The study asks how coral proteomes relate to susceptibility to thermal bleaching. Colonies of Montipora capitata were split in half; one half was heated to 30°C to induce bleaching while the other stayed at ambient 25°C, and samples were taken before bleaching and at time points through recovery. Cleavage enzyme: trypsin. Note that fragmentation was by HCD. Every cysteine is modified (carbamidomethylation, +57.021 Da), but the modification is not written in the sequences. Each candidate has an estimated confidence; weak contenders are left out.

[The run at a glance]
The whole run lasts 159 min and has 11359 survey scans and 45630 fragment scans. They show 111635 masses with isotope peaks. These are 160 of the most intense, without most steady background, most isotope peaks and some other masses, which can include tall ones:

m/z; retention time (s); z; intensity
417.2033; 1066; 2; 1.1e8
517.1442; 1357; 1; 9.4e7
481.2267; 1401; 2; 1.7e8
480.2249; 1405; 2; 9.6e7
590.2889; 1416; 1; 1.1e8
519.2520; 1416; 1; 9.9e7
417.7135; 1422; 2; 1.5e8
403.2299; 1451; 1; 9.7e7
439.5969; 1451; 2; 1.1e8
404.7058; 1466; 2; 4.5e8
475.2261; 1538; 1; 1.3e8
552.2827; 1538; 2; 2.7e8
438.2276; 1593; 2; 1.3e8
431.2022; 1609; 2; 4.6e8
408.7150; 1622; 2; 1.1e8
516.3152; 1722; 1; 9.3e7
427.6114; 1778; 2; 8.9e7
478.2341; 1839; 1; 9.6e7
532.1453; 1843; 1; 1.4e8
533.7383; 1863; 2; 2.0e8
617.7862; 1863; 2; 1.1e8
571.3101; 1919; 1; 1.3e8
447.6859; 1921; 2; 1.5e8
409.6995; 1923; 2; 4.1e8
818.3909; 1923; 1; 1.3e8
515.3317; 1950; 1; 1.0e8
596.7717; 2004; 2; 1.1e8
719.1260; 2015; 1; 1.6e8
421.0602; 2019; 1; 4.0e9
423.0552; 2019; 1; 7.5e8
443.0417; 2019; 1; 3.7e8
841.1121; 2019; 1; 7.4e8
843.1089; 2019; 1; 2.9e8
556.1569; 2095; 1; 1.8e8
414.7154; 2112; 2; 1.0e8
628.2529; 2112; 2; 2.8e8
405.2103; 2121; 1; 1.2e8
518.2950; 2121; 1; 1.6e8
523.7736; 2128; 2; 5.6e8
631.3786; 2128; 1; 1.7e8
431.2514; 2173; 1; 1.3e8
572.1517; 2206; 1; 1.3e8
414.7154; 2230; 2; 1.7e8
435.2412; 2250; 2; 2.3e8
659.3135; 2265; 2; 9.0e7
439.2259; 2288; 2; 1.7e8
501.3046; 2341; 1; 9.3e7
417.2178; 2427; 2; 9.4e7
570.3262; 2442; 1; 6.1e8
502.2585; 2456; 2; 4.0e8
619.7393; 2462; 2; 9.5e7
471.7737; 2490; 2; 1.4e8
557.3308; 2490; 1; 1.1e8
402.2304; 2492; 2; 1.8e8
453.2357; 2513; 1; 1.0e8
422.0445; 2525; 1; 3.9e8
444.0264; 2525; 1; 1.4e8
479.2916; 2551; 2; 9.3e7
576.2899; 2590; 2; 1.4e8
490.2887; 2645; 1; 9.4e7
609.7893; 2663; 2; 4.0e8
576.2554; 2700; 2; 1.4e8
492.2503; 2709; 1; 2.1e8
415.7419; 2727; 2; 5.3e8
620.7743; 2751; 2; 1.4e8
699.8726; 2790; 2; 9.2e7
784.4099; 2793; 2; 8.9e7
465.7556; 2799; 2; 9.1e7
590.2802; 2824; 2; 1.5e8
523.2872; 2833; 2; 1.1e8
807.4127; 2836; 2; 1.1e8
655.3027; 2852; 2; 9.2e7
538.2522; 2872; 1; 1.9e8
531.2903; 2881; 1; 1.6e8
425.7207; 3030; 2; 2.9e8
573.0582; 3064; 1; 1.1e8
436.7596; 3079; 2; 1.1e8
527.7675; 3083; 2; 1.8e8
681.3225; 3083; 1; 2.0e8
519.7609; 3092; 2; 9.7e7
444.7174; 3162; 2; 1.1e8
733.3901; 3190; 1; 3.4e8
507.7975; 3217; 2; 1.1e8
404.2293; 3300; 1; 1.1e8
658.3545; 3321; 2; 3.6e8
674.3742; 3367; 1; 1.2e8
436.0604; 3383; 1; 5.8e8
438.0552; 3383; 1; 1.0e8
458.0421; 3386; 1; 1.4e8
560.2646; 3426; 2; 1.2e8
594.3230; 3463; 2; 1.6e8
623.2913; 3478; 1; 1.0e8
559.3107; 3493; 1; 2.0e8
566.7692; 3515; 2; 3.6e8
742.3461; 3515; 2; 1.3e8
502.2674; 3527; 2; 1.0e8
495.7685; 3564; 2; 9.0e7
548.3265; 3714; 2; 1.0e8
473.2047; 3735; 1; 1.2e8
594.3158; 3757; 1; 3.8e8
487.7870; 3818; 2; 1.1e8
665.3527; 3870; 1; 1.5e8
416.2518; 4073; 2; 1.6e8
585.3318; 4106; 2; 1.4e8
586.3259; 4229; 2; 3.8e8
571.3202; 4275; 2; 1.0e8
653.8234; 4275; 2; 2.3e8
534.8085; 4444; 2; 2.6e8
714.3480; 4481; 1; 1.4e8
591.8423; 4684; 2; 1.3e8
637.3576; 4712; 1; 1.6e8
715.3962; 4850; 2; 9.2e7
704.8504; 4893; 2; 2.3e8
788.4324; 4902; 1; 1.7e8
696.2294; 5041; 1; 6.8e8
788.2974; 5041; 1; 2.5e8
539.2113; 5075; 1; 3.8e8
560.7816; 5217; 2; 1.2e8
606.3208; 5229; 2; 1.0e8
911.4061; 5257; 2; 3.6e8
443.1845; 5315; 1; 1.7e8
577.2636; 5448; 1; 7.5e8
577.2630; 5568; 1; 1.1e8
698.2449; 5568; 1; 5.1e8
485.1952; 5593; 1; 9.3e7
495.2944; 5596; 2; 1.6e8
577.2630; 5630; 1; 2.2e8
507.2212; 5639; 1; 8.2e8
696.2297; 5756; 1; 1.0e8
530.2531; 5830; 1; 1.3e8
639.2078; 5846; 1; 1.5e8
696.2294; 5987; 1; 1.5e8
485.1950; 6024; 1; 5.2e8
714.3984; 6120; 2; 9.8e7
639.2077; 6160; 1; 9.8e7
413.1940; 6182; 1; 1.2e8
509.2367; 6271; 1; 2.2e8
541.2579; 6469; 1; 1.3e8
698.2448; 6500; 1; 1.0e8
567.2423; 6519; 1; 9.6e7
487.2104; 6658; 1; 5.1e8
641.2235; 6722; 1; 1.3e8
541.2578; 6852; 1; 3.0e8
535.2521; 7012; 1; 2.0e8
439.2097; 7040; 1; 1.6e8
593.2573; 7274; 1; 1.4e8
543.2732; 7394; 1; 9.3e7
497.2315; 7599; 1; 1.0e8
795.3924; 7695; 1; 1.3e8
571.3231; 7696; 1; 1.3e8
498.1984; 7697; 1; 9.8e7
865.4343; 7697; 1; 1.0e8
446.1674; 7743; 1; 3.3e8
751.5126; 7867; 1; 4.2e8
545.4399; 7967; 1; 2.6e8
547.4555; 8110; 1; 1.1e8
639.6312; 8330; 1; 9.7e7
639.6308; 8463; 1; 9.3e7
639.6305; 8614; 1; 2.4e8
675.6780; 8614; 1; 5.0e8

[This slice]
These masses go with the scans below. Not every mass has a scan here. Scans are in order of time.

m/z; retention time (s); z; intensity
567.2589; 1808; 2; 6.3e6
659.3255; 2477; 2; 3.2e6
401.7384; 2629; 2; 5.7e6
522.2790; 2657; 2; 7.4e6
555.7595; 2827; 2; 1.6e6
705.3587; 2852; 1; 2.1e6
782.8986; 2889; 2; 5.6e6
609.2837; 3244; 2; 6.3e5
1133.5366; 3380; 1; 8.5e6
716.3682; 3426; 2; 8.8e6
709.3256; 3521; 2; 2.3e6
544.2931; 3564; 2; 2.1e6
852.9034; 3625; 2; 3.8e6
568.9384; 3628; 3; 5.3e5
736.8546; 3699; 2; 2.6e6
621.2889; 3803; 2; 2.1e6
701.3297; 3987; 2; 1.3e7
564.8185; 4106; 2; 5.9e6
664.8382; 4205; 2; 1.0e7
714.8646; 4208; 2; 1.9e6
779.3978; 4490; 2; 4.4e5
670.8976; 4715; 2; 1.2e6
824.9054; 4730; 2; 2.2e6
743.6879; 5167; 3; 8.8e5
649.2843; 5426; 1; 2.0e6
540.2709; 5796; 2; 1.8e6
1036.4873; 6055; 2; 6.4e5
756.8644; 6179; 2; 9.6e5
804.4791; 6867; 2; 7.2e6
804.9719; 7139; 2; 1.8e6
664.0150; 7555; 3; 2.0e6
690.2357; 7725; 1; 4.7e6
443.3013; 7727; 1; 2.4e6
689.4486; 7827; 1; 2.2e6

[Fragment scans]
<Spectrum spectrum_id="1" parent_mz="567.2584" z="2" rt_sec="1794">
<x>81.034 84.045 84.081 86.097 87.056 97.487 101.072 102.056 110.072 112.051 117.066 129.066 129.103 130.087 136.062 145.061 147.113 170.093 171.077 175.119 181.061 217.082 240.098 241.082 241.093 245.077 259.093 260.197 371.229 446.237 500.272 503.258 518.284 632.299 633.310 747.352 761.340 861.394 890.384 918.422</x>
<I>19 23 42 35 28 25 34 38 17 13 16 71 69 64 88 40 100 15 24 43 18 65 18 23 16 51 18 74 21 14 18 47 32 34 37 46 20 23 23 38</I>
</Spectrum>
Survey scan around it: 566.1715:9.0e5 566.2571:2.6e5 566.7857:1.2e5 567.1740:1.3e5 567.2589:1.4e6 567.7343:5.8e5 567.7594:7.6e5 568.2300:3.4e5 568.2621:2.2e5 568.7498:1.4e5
What each peak is: Imm-E-H2O = 84.045 | Imm-K-NH3 = 84.081 | Imm-L/I = 86.097 | Imm-N = 87.056 | a(2) = 101.072 | Imm-E = 102.056 | int(GS-CO) = 117.066 | b(2) = 129.066 | y(1)-H2O = 129.103 | y(1)-NH3 = 130.087 | int(GS) = 145.061 | y(1) = 147.113 | int(DE-CO) = 217.082 | int(EE-H2O) = 241.082 | int(DE) = 245.077 | int(EE) = 259.093 | y(2) = 260.197 | y(3)-H2O = 371.229 | y(4)-H2O = 500.272 | y(4) = 518.284 | y(5) = 633.310 | y(6) = 747.352 | y(7) = 861.394 | y(8) = 918.422
Shortlist:
#1 AGSGNNDEELK (confidence 99%)

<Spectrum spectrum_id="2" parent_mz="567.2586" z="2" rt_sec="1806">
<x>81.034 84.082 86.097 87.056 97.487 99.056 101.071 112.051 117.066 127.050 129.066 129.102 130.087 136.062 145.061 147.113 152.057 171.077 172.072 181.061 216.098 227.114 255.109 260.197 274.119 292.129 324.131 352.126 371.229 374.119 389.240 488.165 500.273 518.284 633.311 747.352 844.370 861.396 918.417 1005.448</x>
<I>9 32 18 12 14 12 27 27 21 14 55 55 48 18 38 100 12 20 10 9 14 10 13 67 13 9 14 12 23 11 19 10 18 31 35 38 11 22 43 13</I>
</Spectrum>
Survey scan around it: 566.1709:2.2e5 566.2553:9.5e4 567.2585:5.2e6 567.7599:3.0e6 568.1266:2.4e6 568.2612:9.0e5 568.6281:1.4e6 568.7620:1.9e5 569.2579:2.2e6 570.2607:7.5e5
The same precursor as scan 1 and at about the same time. Recurring here: scan 1's b(2), y(1), y(2), y(4), y(5), y(6), y(7) and y(8).
What each peak is: Imm-K-NH3 = 84.082 | Imm-L/I = 86.097 | Imm-N = 87.056 | a(2) = 101.071 | int(GS-CO) = 117.066 | int(GS-H2O) = 127.050 | b(2) = 129.066 | y(1)-H2O = 129.102 | y(1)-NH3 = 130.087 | int(GS) = 145.061 | y(1) = 147.113 | int(GN) = 172.072 | b(3) = 216.098 | b(4)-H2O = 255.109 | y(2) = 260.197 | y(3)-H2O = 371.229 | int(DEE) = 374.119 | y(3) = 389.240 | int(NDEE) = 488.165 | y(4)-H2O = 500.273 | y(4) = 518.284 | y(5) = 633.311 | y(6) = 747.352 | y(7)-NH3 = 844.370 | y(7) = 861.396 | y(8) = 918.417 | y(9) = 1005.448
Shortlist:
#1 AGSGNNDEELK (confidence 99%)

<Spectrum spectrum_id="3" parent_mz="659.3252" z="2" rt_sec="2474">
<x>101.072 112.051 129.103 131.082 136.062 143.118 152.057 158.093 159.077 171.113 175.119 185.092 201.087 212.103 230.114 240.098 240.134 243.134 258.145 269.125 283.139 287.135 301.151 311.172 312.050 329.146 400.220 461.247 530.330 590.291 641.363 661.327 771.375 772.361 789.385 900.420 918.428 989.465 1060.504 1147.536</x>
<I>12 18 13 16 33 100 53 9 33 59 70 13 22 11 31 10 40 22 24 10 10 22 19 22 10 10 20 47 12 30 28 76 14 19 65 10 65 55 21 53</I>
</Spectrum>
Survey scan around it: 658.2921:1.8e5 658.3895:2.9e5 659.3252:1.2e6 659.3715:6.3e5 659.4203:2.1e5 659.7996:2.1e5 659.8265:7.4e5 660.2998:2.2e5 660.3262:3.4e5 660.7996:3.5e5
What each peak is: Imm-Q = 101.072 | int(SA-CO) = 131.082 | a(2) = 143.118 | y(1)-NH3 = 158.093 | int(SA) = 159.077 | b(2) = 171.113 | y(1) = 175.119 | int(AE) = 201.087 | int(SAA-H2O) = 212.103 | int(SAA) = 230.114 | b(3)-H2O = 240.134 | b(3) = 258.145 | int(SQA-H2O) = 269.125 | int(SQA) = 287.135 | b(4)-H2O = 311.172 | int(AEQ) = 329.146 | b(5) = 400.220 | y(4) = 461.247 | y(5) = 590.291 | y(6) = 661.327 | y(7)-H2O = 771.375 | y(7)-NH3 = 772.361 | y(7) = 789.385 | y(8)-H2O = 900.420 | y(8) = 918.428 | y(9) = 989.465 | y(10) = 1060.504 | y(11) = 1147.536
Shortlist:
#1 AVSAAEQAESQAR (confidence 99%)

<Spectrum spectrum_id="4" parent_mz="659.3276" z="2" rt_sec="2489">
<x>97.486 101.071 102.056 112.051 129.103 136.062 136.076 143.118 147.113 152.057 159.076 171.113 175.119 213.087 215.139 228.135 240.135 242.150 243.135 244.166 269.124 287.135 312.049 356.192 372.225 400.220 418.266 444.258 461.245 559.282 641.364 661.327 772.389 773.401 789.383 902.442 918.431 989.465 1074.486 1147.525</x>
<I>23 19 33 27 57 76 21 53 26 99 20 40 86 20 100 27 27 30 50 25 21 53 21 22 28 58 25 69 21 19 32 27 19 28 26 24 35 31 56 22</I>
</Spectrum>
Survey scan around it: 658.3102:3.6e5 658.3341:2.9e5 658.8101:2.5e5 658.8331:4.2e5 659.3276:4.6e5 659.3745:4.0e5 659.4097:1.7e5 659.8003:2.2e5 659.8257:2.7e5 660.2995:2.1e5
The same precursor as scan 3 and at about the same time. Shared peaks include scan 3's b(5), y(1), y(4), y(6), y(7), y(8), y(9) and y(11).
What each peak is: Imm-Q = 101.071 | Imm-E = 102.056 | a(2) = 143.118 | b(2) = 171.113 | y(1) = 175.119 | b(3)-H2O = 240.135 | int(SQA-H2O) = 269.124 | int(SQA) = 287.135 | a(5) = 372.225 | b(5) = 400.220 | y(4) = 461.245 | y(6) = 661.327 | y(7) = 789.383 | y(8) = 918.431 | y(9) = 989.465 | y(11) = 1147.525
Shortlist:
#1 AVSAAEQAESQAR (confidence 99%)

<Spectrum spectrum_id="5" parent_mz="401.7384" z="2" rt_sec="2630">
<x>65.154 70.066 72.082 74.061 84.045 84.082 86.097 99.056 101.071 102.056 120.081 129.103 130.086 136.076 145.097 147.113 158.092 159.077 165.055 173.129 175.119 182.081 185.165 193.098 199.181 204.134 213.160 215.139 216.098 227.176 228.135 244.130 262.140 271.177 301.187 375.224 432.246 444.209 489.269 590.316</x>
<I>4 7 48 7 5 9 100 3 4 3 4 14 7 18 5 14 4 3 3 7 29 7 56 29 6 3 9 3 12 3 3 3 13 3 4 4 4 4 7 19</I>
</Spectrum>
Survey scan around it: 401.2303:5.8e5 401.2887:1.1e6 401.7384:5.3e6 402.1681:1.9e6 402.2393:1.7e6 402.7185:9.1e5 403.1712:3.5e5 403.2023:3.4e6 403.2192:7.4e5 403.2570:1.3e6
What each peak is: Imm-V = 72.082 | Imm-T = 74.061 | Imm-K-NH3 = 84.082 | Imm-L/I = 86.097 | y(1)-H2O = 129.103 | y(1)-NH3 = 130.086 | y(1) = 147.113 | int(TG) = 159.077 | a(2) = 185.165 | b(2) = 213.160 | int(IT) = 215.139 | int(TGG) = 216.098 | int(GGL) = 228.135 | y(2)-H2O = 244.130 | y(2) = 262.140 | y(3) = 375.224 | y(4) = 432.246 | y(5) = 489.269 | y(6) = 590.316
Shortlist:
#1 VITGGLDK (confidence 99%)

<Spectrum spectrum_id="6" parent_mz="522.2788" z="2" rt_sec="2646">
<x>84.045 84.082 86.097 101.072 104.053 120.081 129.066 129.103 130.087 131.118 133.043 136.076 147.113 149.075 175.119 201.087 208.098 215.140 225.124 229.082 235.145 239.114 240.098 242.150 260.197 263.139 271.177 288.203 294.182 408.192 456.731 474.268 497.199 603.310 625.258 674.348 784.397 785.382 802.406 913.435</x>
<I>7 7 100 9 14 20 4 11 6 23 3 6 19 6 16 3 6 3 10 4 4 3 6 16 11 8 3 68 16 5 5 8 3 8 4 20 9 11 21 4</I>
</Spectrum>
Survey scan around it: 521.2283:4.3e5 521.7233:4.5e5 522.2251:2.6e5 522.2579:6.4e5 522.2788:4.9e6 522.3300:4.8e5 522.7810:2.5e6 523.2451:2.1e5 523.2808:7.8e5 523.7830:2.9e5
What each peak is: Imm-E-H2O = 84.045 | Imm-L/I = 86.097 | Imm-Q = 101.072 | y(1) = 175.119 | int(AE) = 201.087 | b(2)-NH3 = 225.124 | b(2) = 242.150 | y(2)-NH3 = 271.177 | y(2) = 288.203 | y(8)-H2O++ = 456.731 | y(4) = 474.268 | y(5) = 603.310 | y(6) = 674.348 | y(7)-H2O = 784.397 | y(7)-NH3 = 785.382 | y(7) = 802.406 | y(8)-NH3 = 913.435
Shortlist:
#1 IQQAEADLR (confidence 99%)

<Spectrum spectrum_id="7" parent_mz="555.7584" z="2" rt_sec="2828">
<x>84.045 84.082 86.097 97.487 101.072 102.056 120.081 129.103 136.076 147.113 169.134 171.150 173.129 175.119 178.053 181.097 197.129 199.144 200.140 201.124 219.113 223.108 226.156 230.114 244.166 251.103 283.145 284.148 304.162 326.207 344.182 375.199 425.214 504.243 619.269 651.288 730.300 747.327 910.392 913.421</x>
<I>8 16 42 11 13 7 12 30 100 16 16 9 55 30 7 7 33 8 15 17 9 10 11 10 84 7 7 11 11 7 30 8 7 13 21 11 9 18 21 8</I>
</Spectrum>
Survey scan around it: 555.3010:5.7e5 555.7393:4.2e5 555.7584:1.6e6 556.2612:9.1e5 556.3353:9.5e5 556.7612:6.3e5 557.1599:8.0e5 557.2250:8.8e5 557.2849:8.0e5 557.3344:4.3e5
What each peak is: Imm-E-H2O = 84.045 | Imm-L/I = 86.097 | Imm-Q = 101.072 | Imm-E = 102.056 | Imm-Y = 136.076 | a(2) = 173.129 | y(1) = 175.119 | b(2) = 201.124 | y(2) = 304.162 | y(3) = 375.199 | y(4) = 504.243 | y(5) = 619.269 | y(6)-NH3 = 730.300 | y(6) = 747.327 | y(7) = 910.392
Shortlist:
#1 SLYQDEAER (confidence 99%)

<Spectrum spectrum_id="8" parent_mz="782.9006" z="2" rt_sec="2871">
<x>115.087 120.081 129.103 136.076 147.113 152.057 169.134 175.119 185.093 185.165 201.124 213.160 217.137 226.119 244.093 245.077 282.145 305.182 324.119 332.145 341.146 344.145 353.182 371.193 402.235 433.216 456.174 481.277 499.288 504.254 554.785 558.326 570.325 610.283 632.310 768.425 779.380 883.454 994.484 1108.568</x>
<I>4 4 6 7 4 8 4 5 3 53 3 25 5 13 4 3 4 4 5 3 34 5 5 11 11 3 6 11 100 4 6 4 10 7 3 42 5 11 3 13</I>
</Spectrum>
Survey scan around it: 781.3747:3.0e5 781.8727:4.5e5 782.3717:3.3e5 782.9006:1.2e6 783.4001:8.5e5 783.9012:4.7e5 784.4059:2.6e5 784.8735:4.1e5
What each peak is: y(1)-H2O = 129.103 | y(1) = 147.113 | int(PS) = 185.093 | a(2) = 185.165 | y(2)-NH3 = 201.124 | b(2) = 213.160 | int(PQ) = 226.119 | int(QD) = 244.093 | int(ED) = 245.077 | int(PPS) = 282.145 | y(3) = 305.182 | int(DPQ) = 341.146 | int(VED) = 344.145 | int(APPS) = 353.182 | y(4) = 402.235 | int(DPQD) = 456.174 | y(5)-H2O = 481.277 | y(5) = 499.288 | y(11)++ = 554.785 | y(6) = 570.325 | int(PQDPTA) = 610.283 | y(8) = 768.425 | y(9) = 883.454 | y(10)-NH3 = 994.484 | y(11) = 1108.568
Shortlist:
#1 LVEDPQDPTAPPSAK (confidence 99%)

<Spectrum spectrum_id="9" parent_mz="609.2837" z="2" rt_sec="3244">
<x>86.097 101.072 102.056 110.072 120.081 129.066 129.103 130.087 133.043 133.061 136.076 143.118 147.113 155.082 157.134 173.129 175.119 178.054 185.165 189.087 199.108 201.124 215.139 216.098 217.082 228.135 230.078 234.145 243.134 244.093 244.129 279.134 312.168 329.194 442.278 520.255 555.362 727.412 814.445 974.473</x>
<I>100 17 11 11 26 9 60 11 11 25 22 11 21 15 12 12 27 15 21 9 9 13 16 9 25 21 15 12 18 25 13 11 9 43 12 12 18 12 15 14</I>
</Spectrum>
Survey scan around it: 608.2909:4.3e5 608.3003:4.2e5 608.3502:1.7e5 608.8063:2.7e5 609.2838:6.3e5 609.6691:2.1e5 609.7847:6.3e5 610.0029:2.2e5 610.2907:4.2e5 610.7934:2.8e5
What each peak is: Imm-L/I = 86.097 | Imm-Q = 101.072 | Imm-C(cam) = 133.043 | y(1) = 175.119 | a(2) = 216.098 | b(2) = 244.093 | y(3)-NH3 = 312.168 | y(3) = 329.194 | y(4) = 442.278 | y(5) = 555.362 | y(7) = 727.412 | y(8) = 814.445 | y(9) = 974.473
Shortlist:
#1 DQCSGDIIPGR (confidence 99%)

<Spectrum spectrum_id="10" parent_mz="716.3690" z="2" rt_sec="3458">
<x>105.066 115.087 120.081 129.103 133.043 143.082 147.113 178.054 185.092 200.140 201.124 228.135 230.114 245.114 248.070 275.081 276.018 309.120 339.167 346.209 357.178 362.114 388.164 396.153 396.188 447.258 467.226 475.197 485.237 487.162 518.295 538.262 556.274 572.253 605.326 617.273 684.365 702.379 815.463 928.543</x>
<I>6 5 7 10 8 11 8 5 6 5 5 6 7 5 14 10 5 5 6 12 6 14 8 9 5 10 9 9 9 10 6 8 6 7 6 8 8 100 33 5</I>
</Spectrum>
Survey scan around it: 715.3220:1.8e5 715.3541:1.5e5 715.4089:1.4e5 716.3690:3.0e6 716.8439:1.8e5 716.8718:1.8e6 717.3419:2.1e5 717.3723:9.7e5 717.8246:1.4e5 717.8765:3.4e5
What each peak is: a(2) = 115.087 | y(1)-H2O = 129.103 | Imm-C(cam) = 133.043 | b(2) = 143.082 | y(1) = 147.113 | int(PS) = 185.092 | y(2)-H2O = 200.140 | y(2)-NH3 = 201.124 | int(NI) = 228.135 | b(3) = 230.114 | int(SC) = 248.070 | int(CN) = 275.081 | y(4) = 346.209 | int(PSAT) = 357.178 | int(SCN) = 362.114 | int(CNI) = 388.164 | y(5) = 447.258 | int(SCNI) = 475.197 | int(PSATGA) = 485.237 | b(5)-NH3 = 487.162 | y(6) = 518.295 | y(7) = 605.326 | b(6) = 617.273 | y(8)-H2O = 684.365 | y(8) = 702.379 | y(9) = 815.463 | y(10) = 928.543
Shortlist:
#1 AASCNIIPSATGAAK (confidence 99%)

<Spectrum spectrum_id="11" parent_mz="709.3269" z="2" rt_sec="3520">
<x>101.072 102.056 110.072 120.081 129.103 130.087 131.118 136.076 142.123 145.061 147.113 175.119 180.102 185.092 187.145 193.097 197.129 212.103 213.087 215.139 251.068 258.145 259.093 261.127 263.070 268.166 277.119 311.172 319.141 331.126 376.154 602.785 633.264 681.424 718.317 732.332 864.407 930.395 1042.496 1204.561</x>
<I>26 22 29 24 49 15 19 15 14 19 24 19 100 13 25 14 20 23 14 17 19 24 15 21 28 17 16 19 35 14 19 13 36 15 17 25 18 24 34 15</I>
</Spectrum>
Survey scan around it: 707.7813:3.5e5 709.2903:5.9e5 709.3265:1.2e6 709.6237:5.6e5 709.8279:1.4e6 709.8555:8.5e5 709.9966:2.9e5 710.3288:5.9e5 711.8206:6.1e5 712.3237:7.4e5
What each peak is: Imm-Q = 101.072 | Imm-E = 102.056 | Imm-H = 110.072 | Imm-Y = 136.076 | b(2)-CH4SO = 197.129 | b(2) = 261.127 | int(PNV) = 311.172 | y(2) = 319.141 | b(3) = 376.154 | y(5) = 633.264 | y(6) = 732.332 | y(9) = 1042.496
Shortlist:
#1 IM[Oxidation]DPNVVGQEHY (confidence 85%)
#2 anything else (confidence 15%)

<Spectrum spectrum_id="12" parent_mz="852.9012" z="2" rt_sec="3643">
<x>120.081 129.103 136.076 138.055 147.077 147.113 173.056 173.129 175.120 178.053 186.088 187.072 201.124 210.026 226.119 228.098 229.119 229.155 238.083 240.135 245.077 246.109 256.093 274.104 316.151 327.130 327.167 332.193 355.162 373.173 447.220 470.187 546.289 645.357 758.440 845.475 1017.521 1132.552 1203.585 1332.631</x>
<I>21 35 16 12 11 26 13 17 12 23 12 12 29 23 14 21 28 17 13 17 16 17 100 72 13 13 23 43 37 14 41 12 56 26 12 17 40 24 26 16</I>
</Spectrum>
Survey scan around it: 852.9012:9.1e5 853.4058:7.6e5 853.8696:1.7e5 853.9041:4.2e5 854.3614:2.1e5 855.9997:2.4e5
What each peak is: y(1)-H2O = 129.103 | y(1) = 147.113 | b(2) = 173.056 | int(TV-CO) = 173.129 | int(GQ) = 186.088 | int(AD) = 187.072 | int(TV) = 201.124 | int(VE) = 229.119 | a(3) = 246.109 | b(3)-H2O = 256.093 | b(3) = 274.104 | int(DSL) = 316.151 | y(3) = 332.193 | b(4)-H2O = 355.162 | b(4) = 373.173 | y(4) = 447.220 | y(5) = 546.289 | y(6) = 645.357 | y(7) = 758.440 | y(8) = 845.475 | y(10) = 1017.521 | y(11) = 1132.552 | y(12) = 1203.585 | y(13) = 1332.631
Shortlist:
#1 DGTVEADGDSLVVDGQK (confidence 99%)

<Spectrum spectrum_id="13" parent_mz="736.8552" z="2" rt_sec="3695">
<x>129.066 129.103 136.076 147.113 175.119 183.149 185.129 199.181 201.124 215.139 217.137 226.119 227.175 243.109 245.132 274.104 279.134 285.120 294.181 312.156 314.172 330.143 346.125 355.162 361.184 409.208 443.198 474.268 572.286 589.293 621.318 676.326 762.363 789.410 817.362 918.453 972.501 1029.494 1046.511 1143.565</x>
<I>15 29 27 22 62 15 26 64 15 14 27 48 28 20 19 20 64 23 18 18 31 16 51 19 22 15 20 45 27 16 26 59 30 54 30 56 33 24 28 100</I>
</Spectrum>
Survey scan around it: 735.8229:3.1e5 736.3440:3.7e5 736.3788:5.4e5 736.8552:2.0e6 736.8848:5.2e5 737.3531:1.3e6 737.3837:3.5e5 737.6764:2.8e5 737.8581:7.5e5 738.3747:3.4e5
What each peak is: b(2) = 129.066 | y(1) = 175.119 | int(IA) = 185.129 | int(LS) = 201.124 | int(PQ) = 226.119 | b(3) = 243.109 | b(4) = 330.143 | int(PQE) = 355.162 | y(3) = 361.184 | y(4) = 474.268 | y(10)++ = 572.286 | y(5) = 589.293 | y(6) = 676.326 | y(7) = 789.410 | y(8) = 918.453 | y(9)-NH3 = 1029.494 | y(9) = 1046.511 | y(10) = 1143.565
Shortlist:
#1 AGNSPQELSDIADR (confidence 99%)

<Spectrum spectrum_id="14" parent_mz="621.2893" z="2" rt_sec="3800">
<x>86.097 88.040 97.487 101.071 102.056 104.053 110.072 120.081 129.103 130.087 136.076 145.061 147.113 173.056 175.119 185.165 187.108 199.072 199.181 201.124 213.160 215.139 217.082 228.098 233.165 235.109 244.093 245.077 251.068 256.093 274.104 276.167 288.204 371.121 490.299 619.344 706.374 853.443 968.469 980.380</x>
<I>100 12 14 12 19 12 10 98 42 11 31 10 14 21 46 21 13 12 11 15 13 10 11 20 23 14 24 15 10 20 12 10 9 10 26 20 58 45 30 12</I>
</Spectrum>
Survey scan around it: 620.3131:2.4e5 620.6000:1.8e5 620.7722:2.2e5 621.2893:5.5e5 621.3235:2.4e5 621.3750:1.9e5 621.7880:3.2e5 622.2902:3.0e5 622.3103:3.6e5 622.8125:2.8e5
What each peak is: Imm-L/I = 86.097 | a(1) = 88.040 | Imm-E = 102.056 | Imm-F = 120.081 | a(2) = 145.061 | b(2) = 173.056 | y(1) = 175.119 | int(TD-H2O) = 199.072 | int(TL) = 215.139 | int(TD) = 217.082 | int(FS) = 235.109 | b(3)-H2O = 256.093 | b(3) = 274.104 | y(2) = 276.167 | b(4)-H2O = 371.121 | y(4) = 490.299 | y(5) = 619.344 | y(6) = 706.374 | y(7) = 853.443 | y(8) = 968.469
Shortlist:
#1 DGTDFSETLTR (confidence 99%)

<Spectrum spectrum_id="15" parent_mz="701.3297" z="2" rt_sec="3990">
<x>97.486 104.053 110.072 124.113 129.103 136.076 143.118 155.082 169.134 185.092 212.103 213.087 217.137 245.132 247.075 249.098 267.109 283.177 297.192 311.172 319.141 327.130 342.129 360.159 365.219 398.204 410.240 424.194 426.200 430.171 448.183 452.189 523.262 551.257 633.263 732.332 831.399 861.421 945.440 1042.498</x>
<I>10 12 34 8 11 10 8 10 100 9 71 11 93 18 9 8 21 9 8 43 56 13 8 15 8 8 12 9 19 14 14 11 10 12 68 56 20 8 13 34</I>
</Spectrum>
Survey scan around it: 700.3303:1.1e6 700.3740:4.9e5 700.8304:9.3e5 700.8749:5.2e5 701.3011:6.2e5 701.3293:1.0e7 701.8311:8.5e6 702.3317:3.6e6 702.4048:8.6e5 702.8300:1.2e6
Relative to scan 11, this peptide measures about 15.99 Da lighter. Shared peaks include that scan's y(2), y(5), y(6) and y(9). Shifted by that mass: that scan's b(2) to 245.132, b(3) to 360.159.
What each peak is: Imm-M = 104.053 | Imm-H = 110.072 | Imm-Y = 136.076 | int(DP-CO) = 185.092 | int(PN) = 212.103 | int(DP) = 213.087 | a(2) = 217.137 | b(2) = 245.132 | int(MD) = 247.075 | int(EH-H2O) = 249.098 | int(EH) = 267.109 | int(PNV) = 311.172 | y(2) = 319.141 | int(DPN) = 327.130 | b(3) = 360.159 | int(PNVV) = 410.240 | int(DPNV) = 426.200 | y(3)-H2O = 430.171 | y(3) = 448.183 | int(GQEH) = 452.189 | y(5) = 633.263 | y(6) = 732.332 | y(7) = 831.399 | y(8) = 945.440 | y(9) = 1042.498
Shortlist:
#1 IMDPNVVGQEHY (confidence 99%)

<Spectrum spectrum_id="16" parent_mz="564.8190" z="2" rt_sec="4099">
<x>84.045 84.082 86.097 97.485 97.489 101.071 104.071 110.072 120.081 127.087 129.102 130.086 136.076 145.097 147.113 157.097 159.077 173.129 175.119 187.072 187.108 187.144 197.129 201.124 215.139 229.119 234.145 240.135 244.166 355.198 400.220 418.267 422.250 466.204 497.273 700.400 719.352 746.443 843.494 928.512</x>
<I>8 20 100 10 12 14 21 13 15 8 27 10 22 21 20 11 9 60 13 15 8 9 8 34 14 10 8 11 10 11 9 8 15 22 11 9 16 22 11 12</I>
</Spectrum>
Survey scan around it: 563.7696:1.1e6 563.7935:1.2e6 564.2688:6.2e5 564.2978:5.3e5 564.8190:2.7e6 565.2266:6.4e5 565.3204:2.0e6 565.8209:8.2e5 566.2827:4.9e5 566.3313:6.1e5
What each peak is: Imm-K-NH3 = 84.082 | Imm-L/I = 86.097 | y(1)-H2O = 129.102 | y(1)-NH3 = 130.086 | y(1) = 147.113 | a(2) = 159.077 | b(2) = 187.072 | y(2) = 234.145 | int(PSGL) = 355.198 | y(4) = 418.267 | y(9)++ = 422.250 | int(PSGLAA) = 497.273 | y(8) = 746.443 | y(9) = 843.494
Shortlist:
#1 ADVPSGLAAISK (confidence 65%)
#2 ADVPSGIAAISK (confidence 30%)

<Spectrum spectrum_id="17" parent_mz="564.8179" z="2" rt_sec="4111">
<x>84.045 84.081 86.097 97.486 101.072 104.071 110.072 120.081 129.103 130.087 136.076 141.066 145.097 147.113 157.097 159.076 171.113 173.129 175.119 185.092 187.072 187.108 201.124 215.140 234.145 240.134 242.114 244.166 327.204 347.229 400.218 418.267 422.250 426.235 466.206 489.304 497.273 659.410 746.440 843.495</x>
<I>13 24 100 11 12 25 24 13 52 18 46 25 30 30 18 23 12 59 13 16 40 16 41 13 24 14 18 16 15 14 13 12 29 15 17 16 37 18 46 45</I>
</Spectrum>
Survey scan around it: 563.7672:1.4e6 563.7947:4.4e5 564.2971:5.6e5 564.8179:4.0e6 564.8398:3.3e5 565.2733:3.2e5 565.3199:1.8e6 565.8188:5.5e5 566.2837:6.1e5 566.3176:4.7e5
What each peak is: Imm-K-NH3 = 84.081 | Imm-L/I = 86.097 | y(1)-H2O = 129.103 | y(1)-NH3 = 130.087 | y(1) = 147.113 | int(PS-CO) = 157.097 | a(2) = 159.076 | int(GL) = 171.113 | int(IS-CO) = 173.129 | int(PS) = 185.092 | b(2) = 187.072 | int(IS) = 201.124 | y(2) = 234.145 | int(PSG) = 242.114 | y(3) = 347.229 | y(4) = 418.267 | y(9)++ = 422.250 | int(PSGLA) = 426.235 | y(5) = 489.304 | int(PSGLAA) = 497.273 | y(7) = 659.410 | y(8) = 746.440 | y(9) = 843.495
Shortlist:
#1 ADVPSGLAAISK (confidence 65%)
#2 ADVPSGIAAISK (confidence 30%)

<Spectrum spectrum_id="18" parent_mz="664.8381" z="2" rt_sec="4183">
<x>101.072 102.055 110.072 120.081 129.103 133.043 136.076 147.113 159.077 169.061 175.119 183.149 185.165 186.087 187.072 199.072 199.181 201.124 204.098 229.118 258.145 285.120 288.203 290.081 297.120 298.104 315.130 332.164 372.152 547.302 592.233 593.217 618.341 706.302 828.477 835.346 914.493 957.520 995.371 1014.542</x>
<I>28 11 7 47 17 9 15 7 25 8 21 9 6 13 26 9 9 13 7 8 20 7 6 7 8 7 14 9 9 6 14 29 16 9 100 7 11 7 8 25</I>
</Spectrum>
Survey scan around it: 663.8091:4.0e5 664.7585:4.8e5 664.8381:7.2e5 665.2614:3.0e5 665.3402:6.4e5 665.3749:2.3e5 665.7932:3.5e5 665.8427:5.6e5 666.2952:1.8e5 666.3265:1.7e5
What each peak is: Imm-Q = 101.072 | Imm-E = 102.055 | Imm-C(cam) = 133.043 | a(2) = 159.077 | b(2)-H2O = 169.061 | y(1) = 175.119 | int(QG) = 186.087 | b(2) = 187.072 | y(2) = 288.203 | b(3)-H2O = 297.120 | b(3)-NH3 = 298.104 | b(3) = 315.130 | b(4) = 372.152 | y(4) = 547.302 | y(5) = 618.341 | y(7) = 828.477 | y(8) = 957.520 | y(9) = 1014.542
Shortlist:
#1 DAQGEPIACVIR (confidence 99%)

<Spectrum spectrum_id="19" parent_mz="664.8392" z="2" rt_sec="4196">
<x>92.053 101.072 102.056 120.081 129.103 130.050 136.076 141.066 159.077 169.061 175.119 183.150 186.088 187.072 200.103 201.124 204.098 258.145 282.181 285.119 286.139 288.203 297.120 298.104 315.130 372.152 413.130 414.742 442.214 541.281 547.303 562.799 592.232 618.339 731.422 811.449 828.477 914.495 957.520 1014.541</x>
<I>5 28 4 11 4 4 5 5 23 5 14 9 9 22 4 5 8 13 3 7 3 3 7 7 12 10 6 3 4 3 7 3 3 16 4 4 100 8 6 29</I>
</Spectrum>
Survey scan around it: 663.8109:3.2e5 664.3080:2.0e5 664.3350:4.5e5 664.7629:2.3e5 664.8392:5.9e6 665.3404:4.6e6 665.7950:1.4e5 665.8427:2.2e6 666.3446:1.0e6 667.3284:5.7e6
Same precursor as scan 18 and at about the same time. Recurring here: that scan's b(4), y(1), y(2), y(4), y(5), y(7), y(8) and y(9).
What each peak is: Imm-Q = 101.072 | Imm-E = 102.056 | a(2) = 159.077 | b(2)-H2O = 169.061 | y(1) = 175.119 | int(QG) = 186.088 | b(2) = 187.072 | int(AQ) = 200.103 | int(PIA) = 282.181 | y(2) = 288.203 | b(3)-H2O = 297.120 | b(3)-NH3 = 298.104 | b(3) = 315.130 | b(4) = 372.152 | y(7)++ = 414.742 | int(PIAC) = 442.214 | int(PIACV) = 541.281 | y(4) = 547.303 | y(10)-H2O++ = 562.799 | y(5) = 618.339 | y(6) = 731.422 | y(7)-NH3 = 811.449 | y(7) = 828.477 | y(8) = 957.520 | y(9) = 1014.541
Shortlist:
#1 DAQGEPIACVIR (confidence 99%)

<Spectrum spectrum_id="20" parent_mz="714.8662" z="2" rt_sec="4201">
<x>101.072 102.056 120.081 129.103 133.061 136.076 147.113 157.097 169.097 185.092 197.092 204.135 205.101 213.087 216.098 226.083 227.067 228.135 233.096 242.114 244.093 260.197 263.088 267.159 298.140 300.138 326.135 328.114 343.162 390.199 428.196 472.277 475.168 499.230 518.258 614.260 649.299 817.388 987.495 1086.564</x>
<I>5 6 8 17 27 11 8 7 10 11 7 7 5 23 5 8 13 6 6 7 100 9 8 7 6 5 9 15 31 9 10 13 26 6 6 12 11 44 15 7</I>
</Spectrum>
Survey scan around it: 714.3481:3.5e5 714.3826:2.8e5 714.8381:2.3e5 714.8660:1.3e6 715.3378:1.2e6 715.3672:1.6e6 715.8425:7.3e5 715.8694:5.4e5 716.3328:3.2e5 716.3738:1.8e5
What each peak is: Imm-Q = 101.072 | y(1)-H2O = 129.103 | y(1) = 147.113 | int(VG) = 157.097 | int(PA) = 169.097 | y(2) = 204.135 | a(2) = 216.098 | b(2)-H2O = 226.083 | b(2)-NH3 = 227.067 | int(QV) = 228.135 | b(2) = 244.093 | int(PAM) = 300.138 | b(3)-NH3 = 326.135 | b(3) = 343.162 | y(4) = 390.199 | int(PAMQ) = 428.196 | y(5) = 518.258 | int(PAMQAD) = 614.260 | y(6) = 649.299 | y(8) = 817.388 | y(10) = 987.495 | y(11) = 1086.564
Shortlist:
#1 DQVVGLPAMQADGK (confidence 99%)

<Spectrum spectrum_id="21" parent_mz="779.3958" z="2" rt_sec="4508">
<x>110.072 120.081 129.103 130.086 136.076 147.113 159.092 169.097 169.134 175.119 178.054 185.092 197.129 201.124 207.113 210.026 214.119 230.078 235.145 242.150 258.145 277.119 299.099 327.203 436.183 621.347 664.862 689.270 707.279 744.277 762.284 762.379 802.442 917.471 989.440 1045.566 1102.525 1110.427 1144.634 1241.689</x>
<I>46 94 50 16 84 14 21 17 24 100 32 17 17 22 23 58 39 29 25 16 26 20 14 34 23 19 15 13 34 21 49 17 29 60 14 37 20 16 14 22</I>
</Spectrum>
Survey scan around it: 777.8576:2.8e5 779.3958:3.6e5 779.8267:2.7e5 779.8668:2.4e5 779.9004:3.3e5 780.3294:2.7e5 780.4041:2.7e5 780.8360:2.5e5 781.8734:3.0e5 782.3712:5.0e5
What each peak is: y(1) = 175.119 | b(2) = 230.078 | b(3)-H2O = 299.099 | y(11)++ = 621.347 | y(12)++ = 664.862 | y(7) = 802.442 | y(8) = 917.471 | y(9) = 1045.566 | y(10) = 1144.634 | y(11) = 1241.689
Shortlist:
#1 NDSPVKDTVVVNDR (confidence 99%)

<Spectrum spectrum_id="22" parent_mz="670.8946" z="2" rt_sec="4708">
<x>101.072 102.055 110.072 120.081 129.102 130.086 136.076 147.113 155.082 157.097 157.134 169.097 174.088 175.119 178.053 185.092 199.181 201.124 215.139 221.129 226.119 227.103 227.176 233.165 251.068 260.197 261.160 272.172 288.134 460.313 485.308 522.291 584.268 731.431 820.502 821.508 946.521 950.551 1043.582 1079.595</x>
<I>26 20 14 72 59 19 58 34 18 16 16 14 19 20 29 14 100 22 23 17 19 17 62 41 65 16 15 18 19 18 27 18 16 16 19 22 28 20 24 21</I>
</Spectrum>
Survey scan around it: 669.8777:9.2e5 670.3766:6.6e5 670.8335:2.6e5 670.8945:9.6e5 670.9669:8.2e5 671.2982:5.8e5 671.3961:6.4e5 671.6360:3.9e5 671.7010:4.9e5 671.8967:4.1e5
What each peak is: Imm-Q = 101.072 | y(1)-H2O = 129.102 | y(1)-NH3 = 130.086 | y(1) = 147.113 | a(2) = 199.181 | b(2) = 227.176 | y(2) = 260.197 | y(4) = 460.313 | y(10)++ = 522.291 | int(PSQGVD) = 584.268 | y(7) = 731.431 | y(9) = 946.521 | y(10) = 1043.582
Shortlist:
#1 LIAPSQGVDLSLK (confidence 99%)

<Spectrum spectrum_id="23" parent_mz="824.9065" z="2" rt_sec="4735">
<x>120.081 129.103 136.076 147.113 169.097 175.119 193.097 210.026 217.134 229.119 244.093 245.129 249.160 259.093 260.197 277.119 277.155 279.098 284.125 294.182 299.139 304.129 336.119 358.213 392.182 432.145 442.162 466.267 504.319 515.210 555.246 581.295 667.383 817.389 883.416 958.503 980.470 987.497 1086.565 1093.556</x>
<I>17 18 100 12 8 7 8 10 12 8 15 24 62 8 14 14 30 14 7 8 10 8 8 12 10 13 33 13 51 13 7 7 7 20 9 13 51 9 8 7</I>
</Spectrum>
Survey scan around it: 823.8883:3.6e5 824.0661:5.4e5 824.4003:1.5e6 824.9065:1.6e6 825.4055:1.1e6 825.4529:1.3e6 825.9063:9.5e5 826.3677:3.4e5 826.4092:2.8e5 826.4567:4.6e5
Against scan 20, the neutral mass is about 220.08 Da heavier. Shared peaks include scan 20's y(1), y(8), y(10) and y(11).
What each peak is: y(1)-H2O = 129.103 | Imm-Y = 136.076 | y(1) = 147.113 | a(2) = 193.097 | int(ADG) = 244.093 | b(3) = 336.119 | y(8) = 817.389 | y(10) = 987.497 | y(11) = 1086.565
Shortlist:
#1 GYDQVVGLPAMQADGK (confidence 70%)
#2 anything else (confidence 30%)

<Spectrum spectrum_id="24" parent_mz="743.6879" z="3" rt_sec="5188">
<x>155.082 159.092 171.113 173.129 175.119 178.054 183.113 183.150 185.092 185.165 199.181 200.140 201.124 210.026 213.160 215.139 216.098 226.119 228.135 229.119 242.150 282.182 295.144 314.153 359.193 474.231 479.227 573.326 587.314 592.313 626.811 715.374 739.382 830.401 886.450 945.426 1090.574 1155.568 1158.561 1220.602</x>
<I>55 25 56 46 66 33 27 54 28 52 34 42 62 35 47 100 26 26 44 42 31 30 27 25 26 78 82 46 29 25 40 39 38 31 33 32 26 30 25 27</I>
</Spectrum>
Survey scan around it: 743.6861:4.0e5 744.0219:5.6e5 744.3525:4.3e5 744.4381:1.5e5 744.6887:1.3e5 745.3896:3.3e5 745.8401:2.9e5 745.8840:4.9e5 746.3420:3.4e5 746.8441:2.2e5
What each peak is: a(2) = 173.129 | b(2)-H2O = 183.113 | y(2)-H2O = 200.140 | b(2) = 201.124 | int(AGP) = 226.119 | b(3)-H2O = 314.153 | y(4) = 479.227 | y(5) = 592.313 | y(6) = 739.382 | y(7) = 886.450 | y(10) = 1158.561
Shortlist:
#1 LSMANAGPNTNGSQFFICTAK (confidence 45%)
#2 LSMANAGPNTNGSQFFLCTAK (confidence 45%)

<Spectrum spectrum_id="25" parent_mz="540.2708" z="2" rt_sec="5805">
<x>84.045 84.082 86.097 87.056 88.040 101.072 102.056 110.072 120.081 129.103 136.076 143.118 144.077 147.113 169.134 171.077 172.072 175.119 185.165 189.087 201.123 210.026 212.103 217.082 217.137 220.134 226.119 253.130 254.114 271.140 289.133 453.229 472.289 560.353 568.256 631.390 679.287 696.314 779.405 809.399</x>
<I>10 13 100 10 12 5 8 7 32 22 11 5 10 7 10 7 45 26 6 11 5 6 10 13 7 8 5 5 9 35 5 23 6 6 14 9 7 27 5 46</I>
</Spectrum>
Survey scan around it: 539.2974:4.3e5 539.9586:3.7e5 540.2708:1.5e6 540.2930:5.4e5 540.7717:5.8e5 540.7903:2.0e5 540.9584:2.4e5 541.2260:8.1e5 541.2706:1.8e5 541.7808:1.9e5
What each peak is: Imm-Q-NH3 = 84.045 | Imm-L/I = 86.097 | a(1) = 87.056 | Imm-D = 88.040 | Imm-Q = 101.072 | Imm-F = 120.081 | a(2) = 144.077 | b(2) = 172.072 | y(1) = 175.119 | b(3)-H2O = 253.130 | b(3)-NH3 = 254.114 | b(3) = 271.140 | y(2)-NH3 = 289.133 | y(3) = 453.229 | y(4) = 568.256 | y(5)-NH3 = 679.287 | y(5) = 696.314 | y(6) = 809.399
Shortlist:
#1 NGVIQDFMR (confidence 99%)

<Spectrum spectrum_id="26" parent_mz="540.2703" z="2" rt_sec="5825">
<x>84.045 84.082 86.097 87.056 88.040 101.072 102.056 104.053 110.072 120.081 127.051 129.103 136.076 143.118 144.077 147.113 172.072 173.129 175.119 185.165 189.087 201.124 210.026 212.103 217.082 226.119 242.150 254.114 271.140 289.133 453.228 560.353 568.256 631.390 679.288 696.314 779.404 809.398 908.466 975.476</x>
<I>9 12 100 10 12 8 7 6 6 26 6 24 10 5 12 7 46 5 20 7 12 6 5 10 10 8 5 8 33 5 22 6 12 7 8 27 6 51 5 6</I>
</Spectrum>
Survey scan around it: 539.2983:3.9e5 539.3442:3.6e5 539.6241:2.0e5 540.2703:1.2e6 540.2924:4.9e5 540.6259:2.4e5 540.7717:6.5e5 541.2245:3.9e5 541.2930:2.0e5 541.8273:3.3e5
The same precursor as scan 25 and at about the same time. Recurring here: that scan's b(2), b(3), y(1), y(3), y(4), y(5) and y(6).
What each peak is: Imm-Q-NH3 = 84.045 | Imm-L/I = 86.097 | a(1) = 87.056 | Imm-D = 88.040 | Imm-Q = 101.072 | Imm-M = 104.053 | Imm-F = 120.081 | a(2) = 144.077 | b(2) = 172.072 | y(1) = 175.119 | int(IQ) = 242.150 | b(3)-NH3 = 254.114 | b(3) = 271.140 | y(2)-NH3 = 289.133 | y(3) = 453.228 | y(4) = 568.256 | y(5)-NH3 = 679.288 | y(5) = 696.314 | y(6) = 809.398 | y(7) = 908.466
Shortlist:
#1 NGVIQDFMR (confidence 99%)

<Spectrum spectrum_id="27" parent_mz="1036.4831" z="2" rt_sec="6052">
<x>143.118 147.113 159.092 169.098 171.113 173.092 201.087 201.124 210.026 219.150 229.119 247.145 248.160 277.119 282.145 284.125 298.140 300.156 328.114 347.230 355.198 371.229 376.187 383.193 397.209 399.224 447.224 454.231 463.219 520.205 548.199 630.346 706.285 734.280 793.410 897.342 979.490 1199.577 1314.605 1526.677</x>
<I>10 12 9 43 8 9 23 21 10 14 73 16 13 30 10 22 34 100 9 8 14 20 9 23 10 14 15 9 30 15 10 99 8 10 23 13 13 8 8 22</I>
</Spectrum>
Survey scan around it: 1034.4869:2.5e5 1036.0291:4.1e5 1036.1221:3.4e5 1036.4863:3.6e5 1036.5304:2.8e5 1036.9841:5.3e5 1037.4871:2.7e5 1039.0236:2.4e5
What each peak is: int(AV-CO) = 143.118 | y(1) = 147.113 | Imm-W = 159.092 | int(AV) = 171.113 | int(EA-CO) = 173.092 | int(EA) = 201.087 | a(2) = 201.124 | int(VF-CO) = 219.150 | b(2) = 229.119 | int(VF) = 247.145 | y(2) = 248.160 | b(3)-H2O = 282.145 | int(PGE) = 284.125 | b(3) = 300.156 | int(PDD) = 328.114 | y(3) = 347.230 | a(4) = 371.229 | int(PGEV) = 383.193 | b(4) = 399.224 | int(EAVF) = 447.224 | int(PDDGY) = 548.199 | y(6) = 630.346 | int(PDDGYW) = 734.280 | y(7) = 793.410 | y(8) = 979.490 | y(10) = 1199.577 | y(11) = 1314.605 | y(13) = 1526.677
Shortlist:
#1 VEAVFPDDGYWYPGEVTK (confidence 90%)

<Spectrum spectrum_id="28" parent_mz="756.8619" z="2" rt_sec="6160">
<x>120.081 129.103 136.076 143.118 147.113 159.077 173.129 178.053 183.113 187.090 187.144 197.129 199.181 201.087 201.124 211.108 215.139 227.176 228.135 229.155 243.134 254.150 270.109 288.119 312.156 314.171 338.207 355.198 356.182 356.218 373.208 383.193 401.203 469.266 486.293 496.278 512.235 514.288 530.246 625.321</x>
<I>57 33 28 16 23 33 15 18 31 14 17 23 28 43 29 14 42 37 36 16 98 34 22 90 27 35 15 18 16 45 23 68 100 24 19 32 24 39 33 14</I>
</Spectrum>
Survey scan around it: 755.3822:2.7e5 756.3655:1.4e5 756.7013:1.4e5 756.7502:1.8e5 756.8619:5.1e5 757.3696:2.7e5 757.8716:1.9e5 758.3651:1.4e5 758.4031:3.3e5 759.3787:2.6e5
What each peak is: no ion series assigned
Shortlist: none found

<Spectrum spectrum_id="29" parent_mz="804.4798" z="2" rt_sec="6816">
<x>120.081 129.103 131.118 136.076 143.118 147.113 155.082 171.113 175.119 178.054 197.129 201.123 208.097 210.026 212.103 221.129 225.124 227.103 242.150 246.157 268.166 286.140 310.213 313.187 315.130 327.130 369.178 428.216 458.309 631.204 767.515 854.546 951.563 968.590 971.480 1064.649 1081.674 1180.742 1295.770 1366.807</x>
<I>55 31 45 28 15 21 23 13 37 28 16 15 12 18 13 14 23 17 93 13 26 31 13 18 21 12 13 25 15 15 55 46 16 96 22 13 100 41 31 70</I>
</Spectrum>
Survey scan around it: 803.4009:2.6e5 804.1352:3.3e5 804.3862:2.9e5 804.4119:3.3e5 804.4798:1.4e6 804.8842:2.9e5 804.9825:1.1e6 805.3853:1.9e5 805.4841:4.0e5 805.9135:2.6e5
What each peak is: int(VA-CO) = 143.118 | int(VA) = 171.113 | y(1) = 175.119 | b(2)-NH3 = 225.124 | b(2) = 242.150 | y(2) = 246.157 | int(ADV) = 286.140 | int(PLV) = 310.213 | b(3) = 313.187 | int(QAD) = 315.130 | b(4) = 428.216 | y(4) = 458.309 | y(7) = 767.515 | y(8) = 854.546 | y(9)-NH3 = 951.563 | y(9) = 968.590 | y(10)-NH3 = 1064.649 | y(10) = 1081.674 | y(11) = 1180.742 | y(12) = 1295.770 | y(13) = 1366.807
Shortlist:
#1 LQADVLNSPLVLVAR (confidence 99%)

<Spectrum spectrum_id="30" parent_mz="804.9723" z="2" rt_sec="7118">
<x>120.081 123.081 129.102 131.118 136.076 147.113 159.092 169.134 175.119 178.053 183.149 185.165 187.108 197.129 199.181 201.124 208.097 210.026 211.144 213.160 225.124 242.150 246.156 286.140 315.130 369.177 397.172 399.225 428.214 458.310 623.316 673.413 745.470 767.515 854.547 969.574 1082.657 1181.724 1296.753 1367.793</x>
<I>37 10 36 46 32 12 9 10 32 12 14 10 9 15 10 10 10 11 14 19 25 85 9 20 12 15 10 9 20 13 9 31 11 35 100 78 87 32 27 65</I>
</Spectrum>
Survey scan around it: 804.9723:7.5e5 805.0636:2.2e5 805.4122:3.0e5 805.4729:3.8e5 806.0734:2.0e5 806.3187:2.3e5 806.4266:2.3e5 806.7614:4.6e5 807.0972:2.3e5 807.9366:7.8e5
Relative to scan 29, the neutral mass is about 0.99 Da heavier. Shared peaks include scan 29's b(2), b(4), y(1), y(2), y(4), y(7) and y(8). Shifted by that mass: that scan's y(9) to 969.574, y(10) to 1082.657, y(11) to 1181.724, y(12) to 1296.753, y(13) to 1367.793.
What each peak is: y(1) = 175.119 | int(PL-CO) = 183.149 | int(VL-CO) = 185.165 | int(PL) = 211.144 | int(VL) = 213.160 | b(2)-NH3 = 225.124 | b(2) = 242.150 | y(2) = 246.156 | int(ADV) = 286.140 | int(QAD) = 315.130 | int(ADVL) = 399.225 | b(4) = 428.214 | y(4) = 458.310 | y(7) = 767.515 | y(8) = 854.547 | y(9) = 969.574 | y(10) = 1082.657 | y(11) = 1181.724 | y(12) = 1296.753 | y(13) = 1367.793
Shortlist:
#1 LQADVLN[Deamidated]SPLVLVAR (confidence 99%)

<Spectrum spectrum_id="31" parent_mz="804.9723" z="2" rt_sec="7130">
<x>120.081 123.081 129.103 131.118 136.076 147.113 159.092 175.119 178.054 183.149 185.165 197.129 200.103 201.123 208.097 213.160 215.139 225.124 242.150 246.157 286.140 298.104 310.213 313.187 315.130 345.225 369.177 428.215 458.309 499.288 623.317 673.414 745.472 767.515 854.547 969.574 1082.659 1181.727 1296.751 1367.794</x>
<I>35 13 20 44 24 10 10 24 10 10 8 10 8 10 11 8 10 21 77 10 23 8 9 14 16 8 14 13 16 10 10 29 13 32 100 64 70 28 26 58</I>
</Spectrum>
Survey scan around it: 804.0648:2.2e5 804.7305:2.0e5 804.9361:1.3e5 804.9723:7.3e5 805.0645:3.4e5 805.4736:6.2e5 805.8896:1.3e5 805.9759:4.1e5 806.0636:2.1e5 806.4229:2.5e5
The same precursor as scan 30 and at about the same time. The peaks in common include that scan's y(4), y(7), y(8), y(9), y(10), y(11), y(12) and y(13).
What each peak is: y(1) = 175.119 | int(VL-CO) = 185.165 | int(QA) = 200.103 | int(VL) = 213.160 | b(2)-NH3 = 225.124 | b(2) = 242.150 | y(2) = 246.157 | int(ADV) = 286.140 | int(PLV) = 310.213 | b(3) = 313.187 | int(QAD) = 315.130 | y(3) = 345.225 | b(4) = 428.215 | y(4) = 458.309 | y(7) = 767.515 | y(8) = 854.547 | y(9) = 969.574 | y(10) = 1082.659 | y(11) = 1181.727 | y(12) = 1296.751 | y(13) = 1367.794
Shortlist:
#1 LQADVLN[Deamidated]SPLVLVAR (confidence 99%)

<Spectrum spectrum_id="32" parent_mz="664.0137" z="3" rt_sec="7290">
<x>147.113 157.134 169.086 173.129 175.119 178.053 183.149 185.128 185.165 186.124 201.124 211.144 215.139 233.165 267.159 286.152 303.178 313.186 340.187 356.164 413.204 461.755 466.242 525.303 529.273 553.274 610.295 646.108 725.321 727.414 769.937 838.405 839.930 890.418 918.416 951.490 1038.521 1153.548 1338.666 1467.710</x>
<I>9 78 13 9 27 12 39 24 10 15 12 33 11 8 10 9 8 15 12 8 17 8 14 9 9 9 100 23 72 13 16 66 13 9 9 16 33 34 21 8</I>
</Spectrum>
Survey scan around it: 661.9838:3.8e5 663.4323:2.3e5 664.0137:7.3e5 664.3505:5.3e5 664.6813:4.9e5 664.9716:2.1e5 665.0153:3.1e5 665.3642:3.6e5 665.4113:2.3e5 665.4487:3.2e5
What each peak is: no ion series assigned
Shortlist: no peptide assigned

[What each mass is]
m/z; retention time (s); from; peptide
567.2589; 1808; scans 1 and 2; AGSGNNDEELK
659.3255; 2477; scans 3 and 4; AVSAAEQAESQAR
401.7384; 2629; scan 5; VITGGLDK
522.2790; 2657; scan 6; IQQAEADLR
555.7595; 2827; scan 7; SLYQDEAER
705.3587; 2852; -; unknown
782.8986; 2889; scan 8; LVEDPQDPTAPPSAK
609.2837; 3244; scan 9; DQCSGDIIPGR
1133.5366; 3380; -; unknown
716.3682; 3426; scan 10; AASCNIIPSATGAAK
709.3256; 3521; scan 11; IM[Oxidation]DPNVVGQEHY
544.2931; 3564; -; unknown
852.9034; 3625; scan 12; DGTVEADGDSLVVDGQK
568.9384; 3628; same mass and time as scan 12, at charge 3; DGTVEADGDSLVVDGQK
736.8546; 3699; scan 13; AGNSPQELSDIADR
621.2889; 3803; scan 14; DGTDFSETLTR
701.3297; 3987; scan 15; IMDPNVVGQEHY
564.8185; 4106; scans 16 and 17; ADVPSGLAAISK (I or L uncertain)
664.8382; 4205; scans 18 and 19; DAQGEPIACVIR
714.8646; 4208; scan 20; DQVVGLPAMQADGK
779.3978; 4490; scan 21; NDSPVKDTVVVNDR
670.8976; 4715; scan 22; LIAPSQGVDLSLK
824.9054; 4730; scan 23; GYDQVVGLPAMQADGK (uncertain)
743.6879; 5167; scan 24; LSMANAGPNTNGSQFFICTAK (I or L uncertain)
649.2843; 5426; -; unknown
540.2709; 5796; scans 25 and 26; NGVIQDFMR
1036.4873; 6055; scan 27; VEAVFPDDGYWYPGEVTK
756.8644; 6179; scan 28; unknown
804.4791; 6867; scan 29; LQADVLNSPLVLVAR
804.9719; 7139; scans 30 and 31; LQADVLN[Deamidated]SPLVLVAR
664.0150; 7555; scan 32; unknown
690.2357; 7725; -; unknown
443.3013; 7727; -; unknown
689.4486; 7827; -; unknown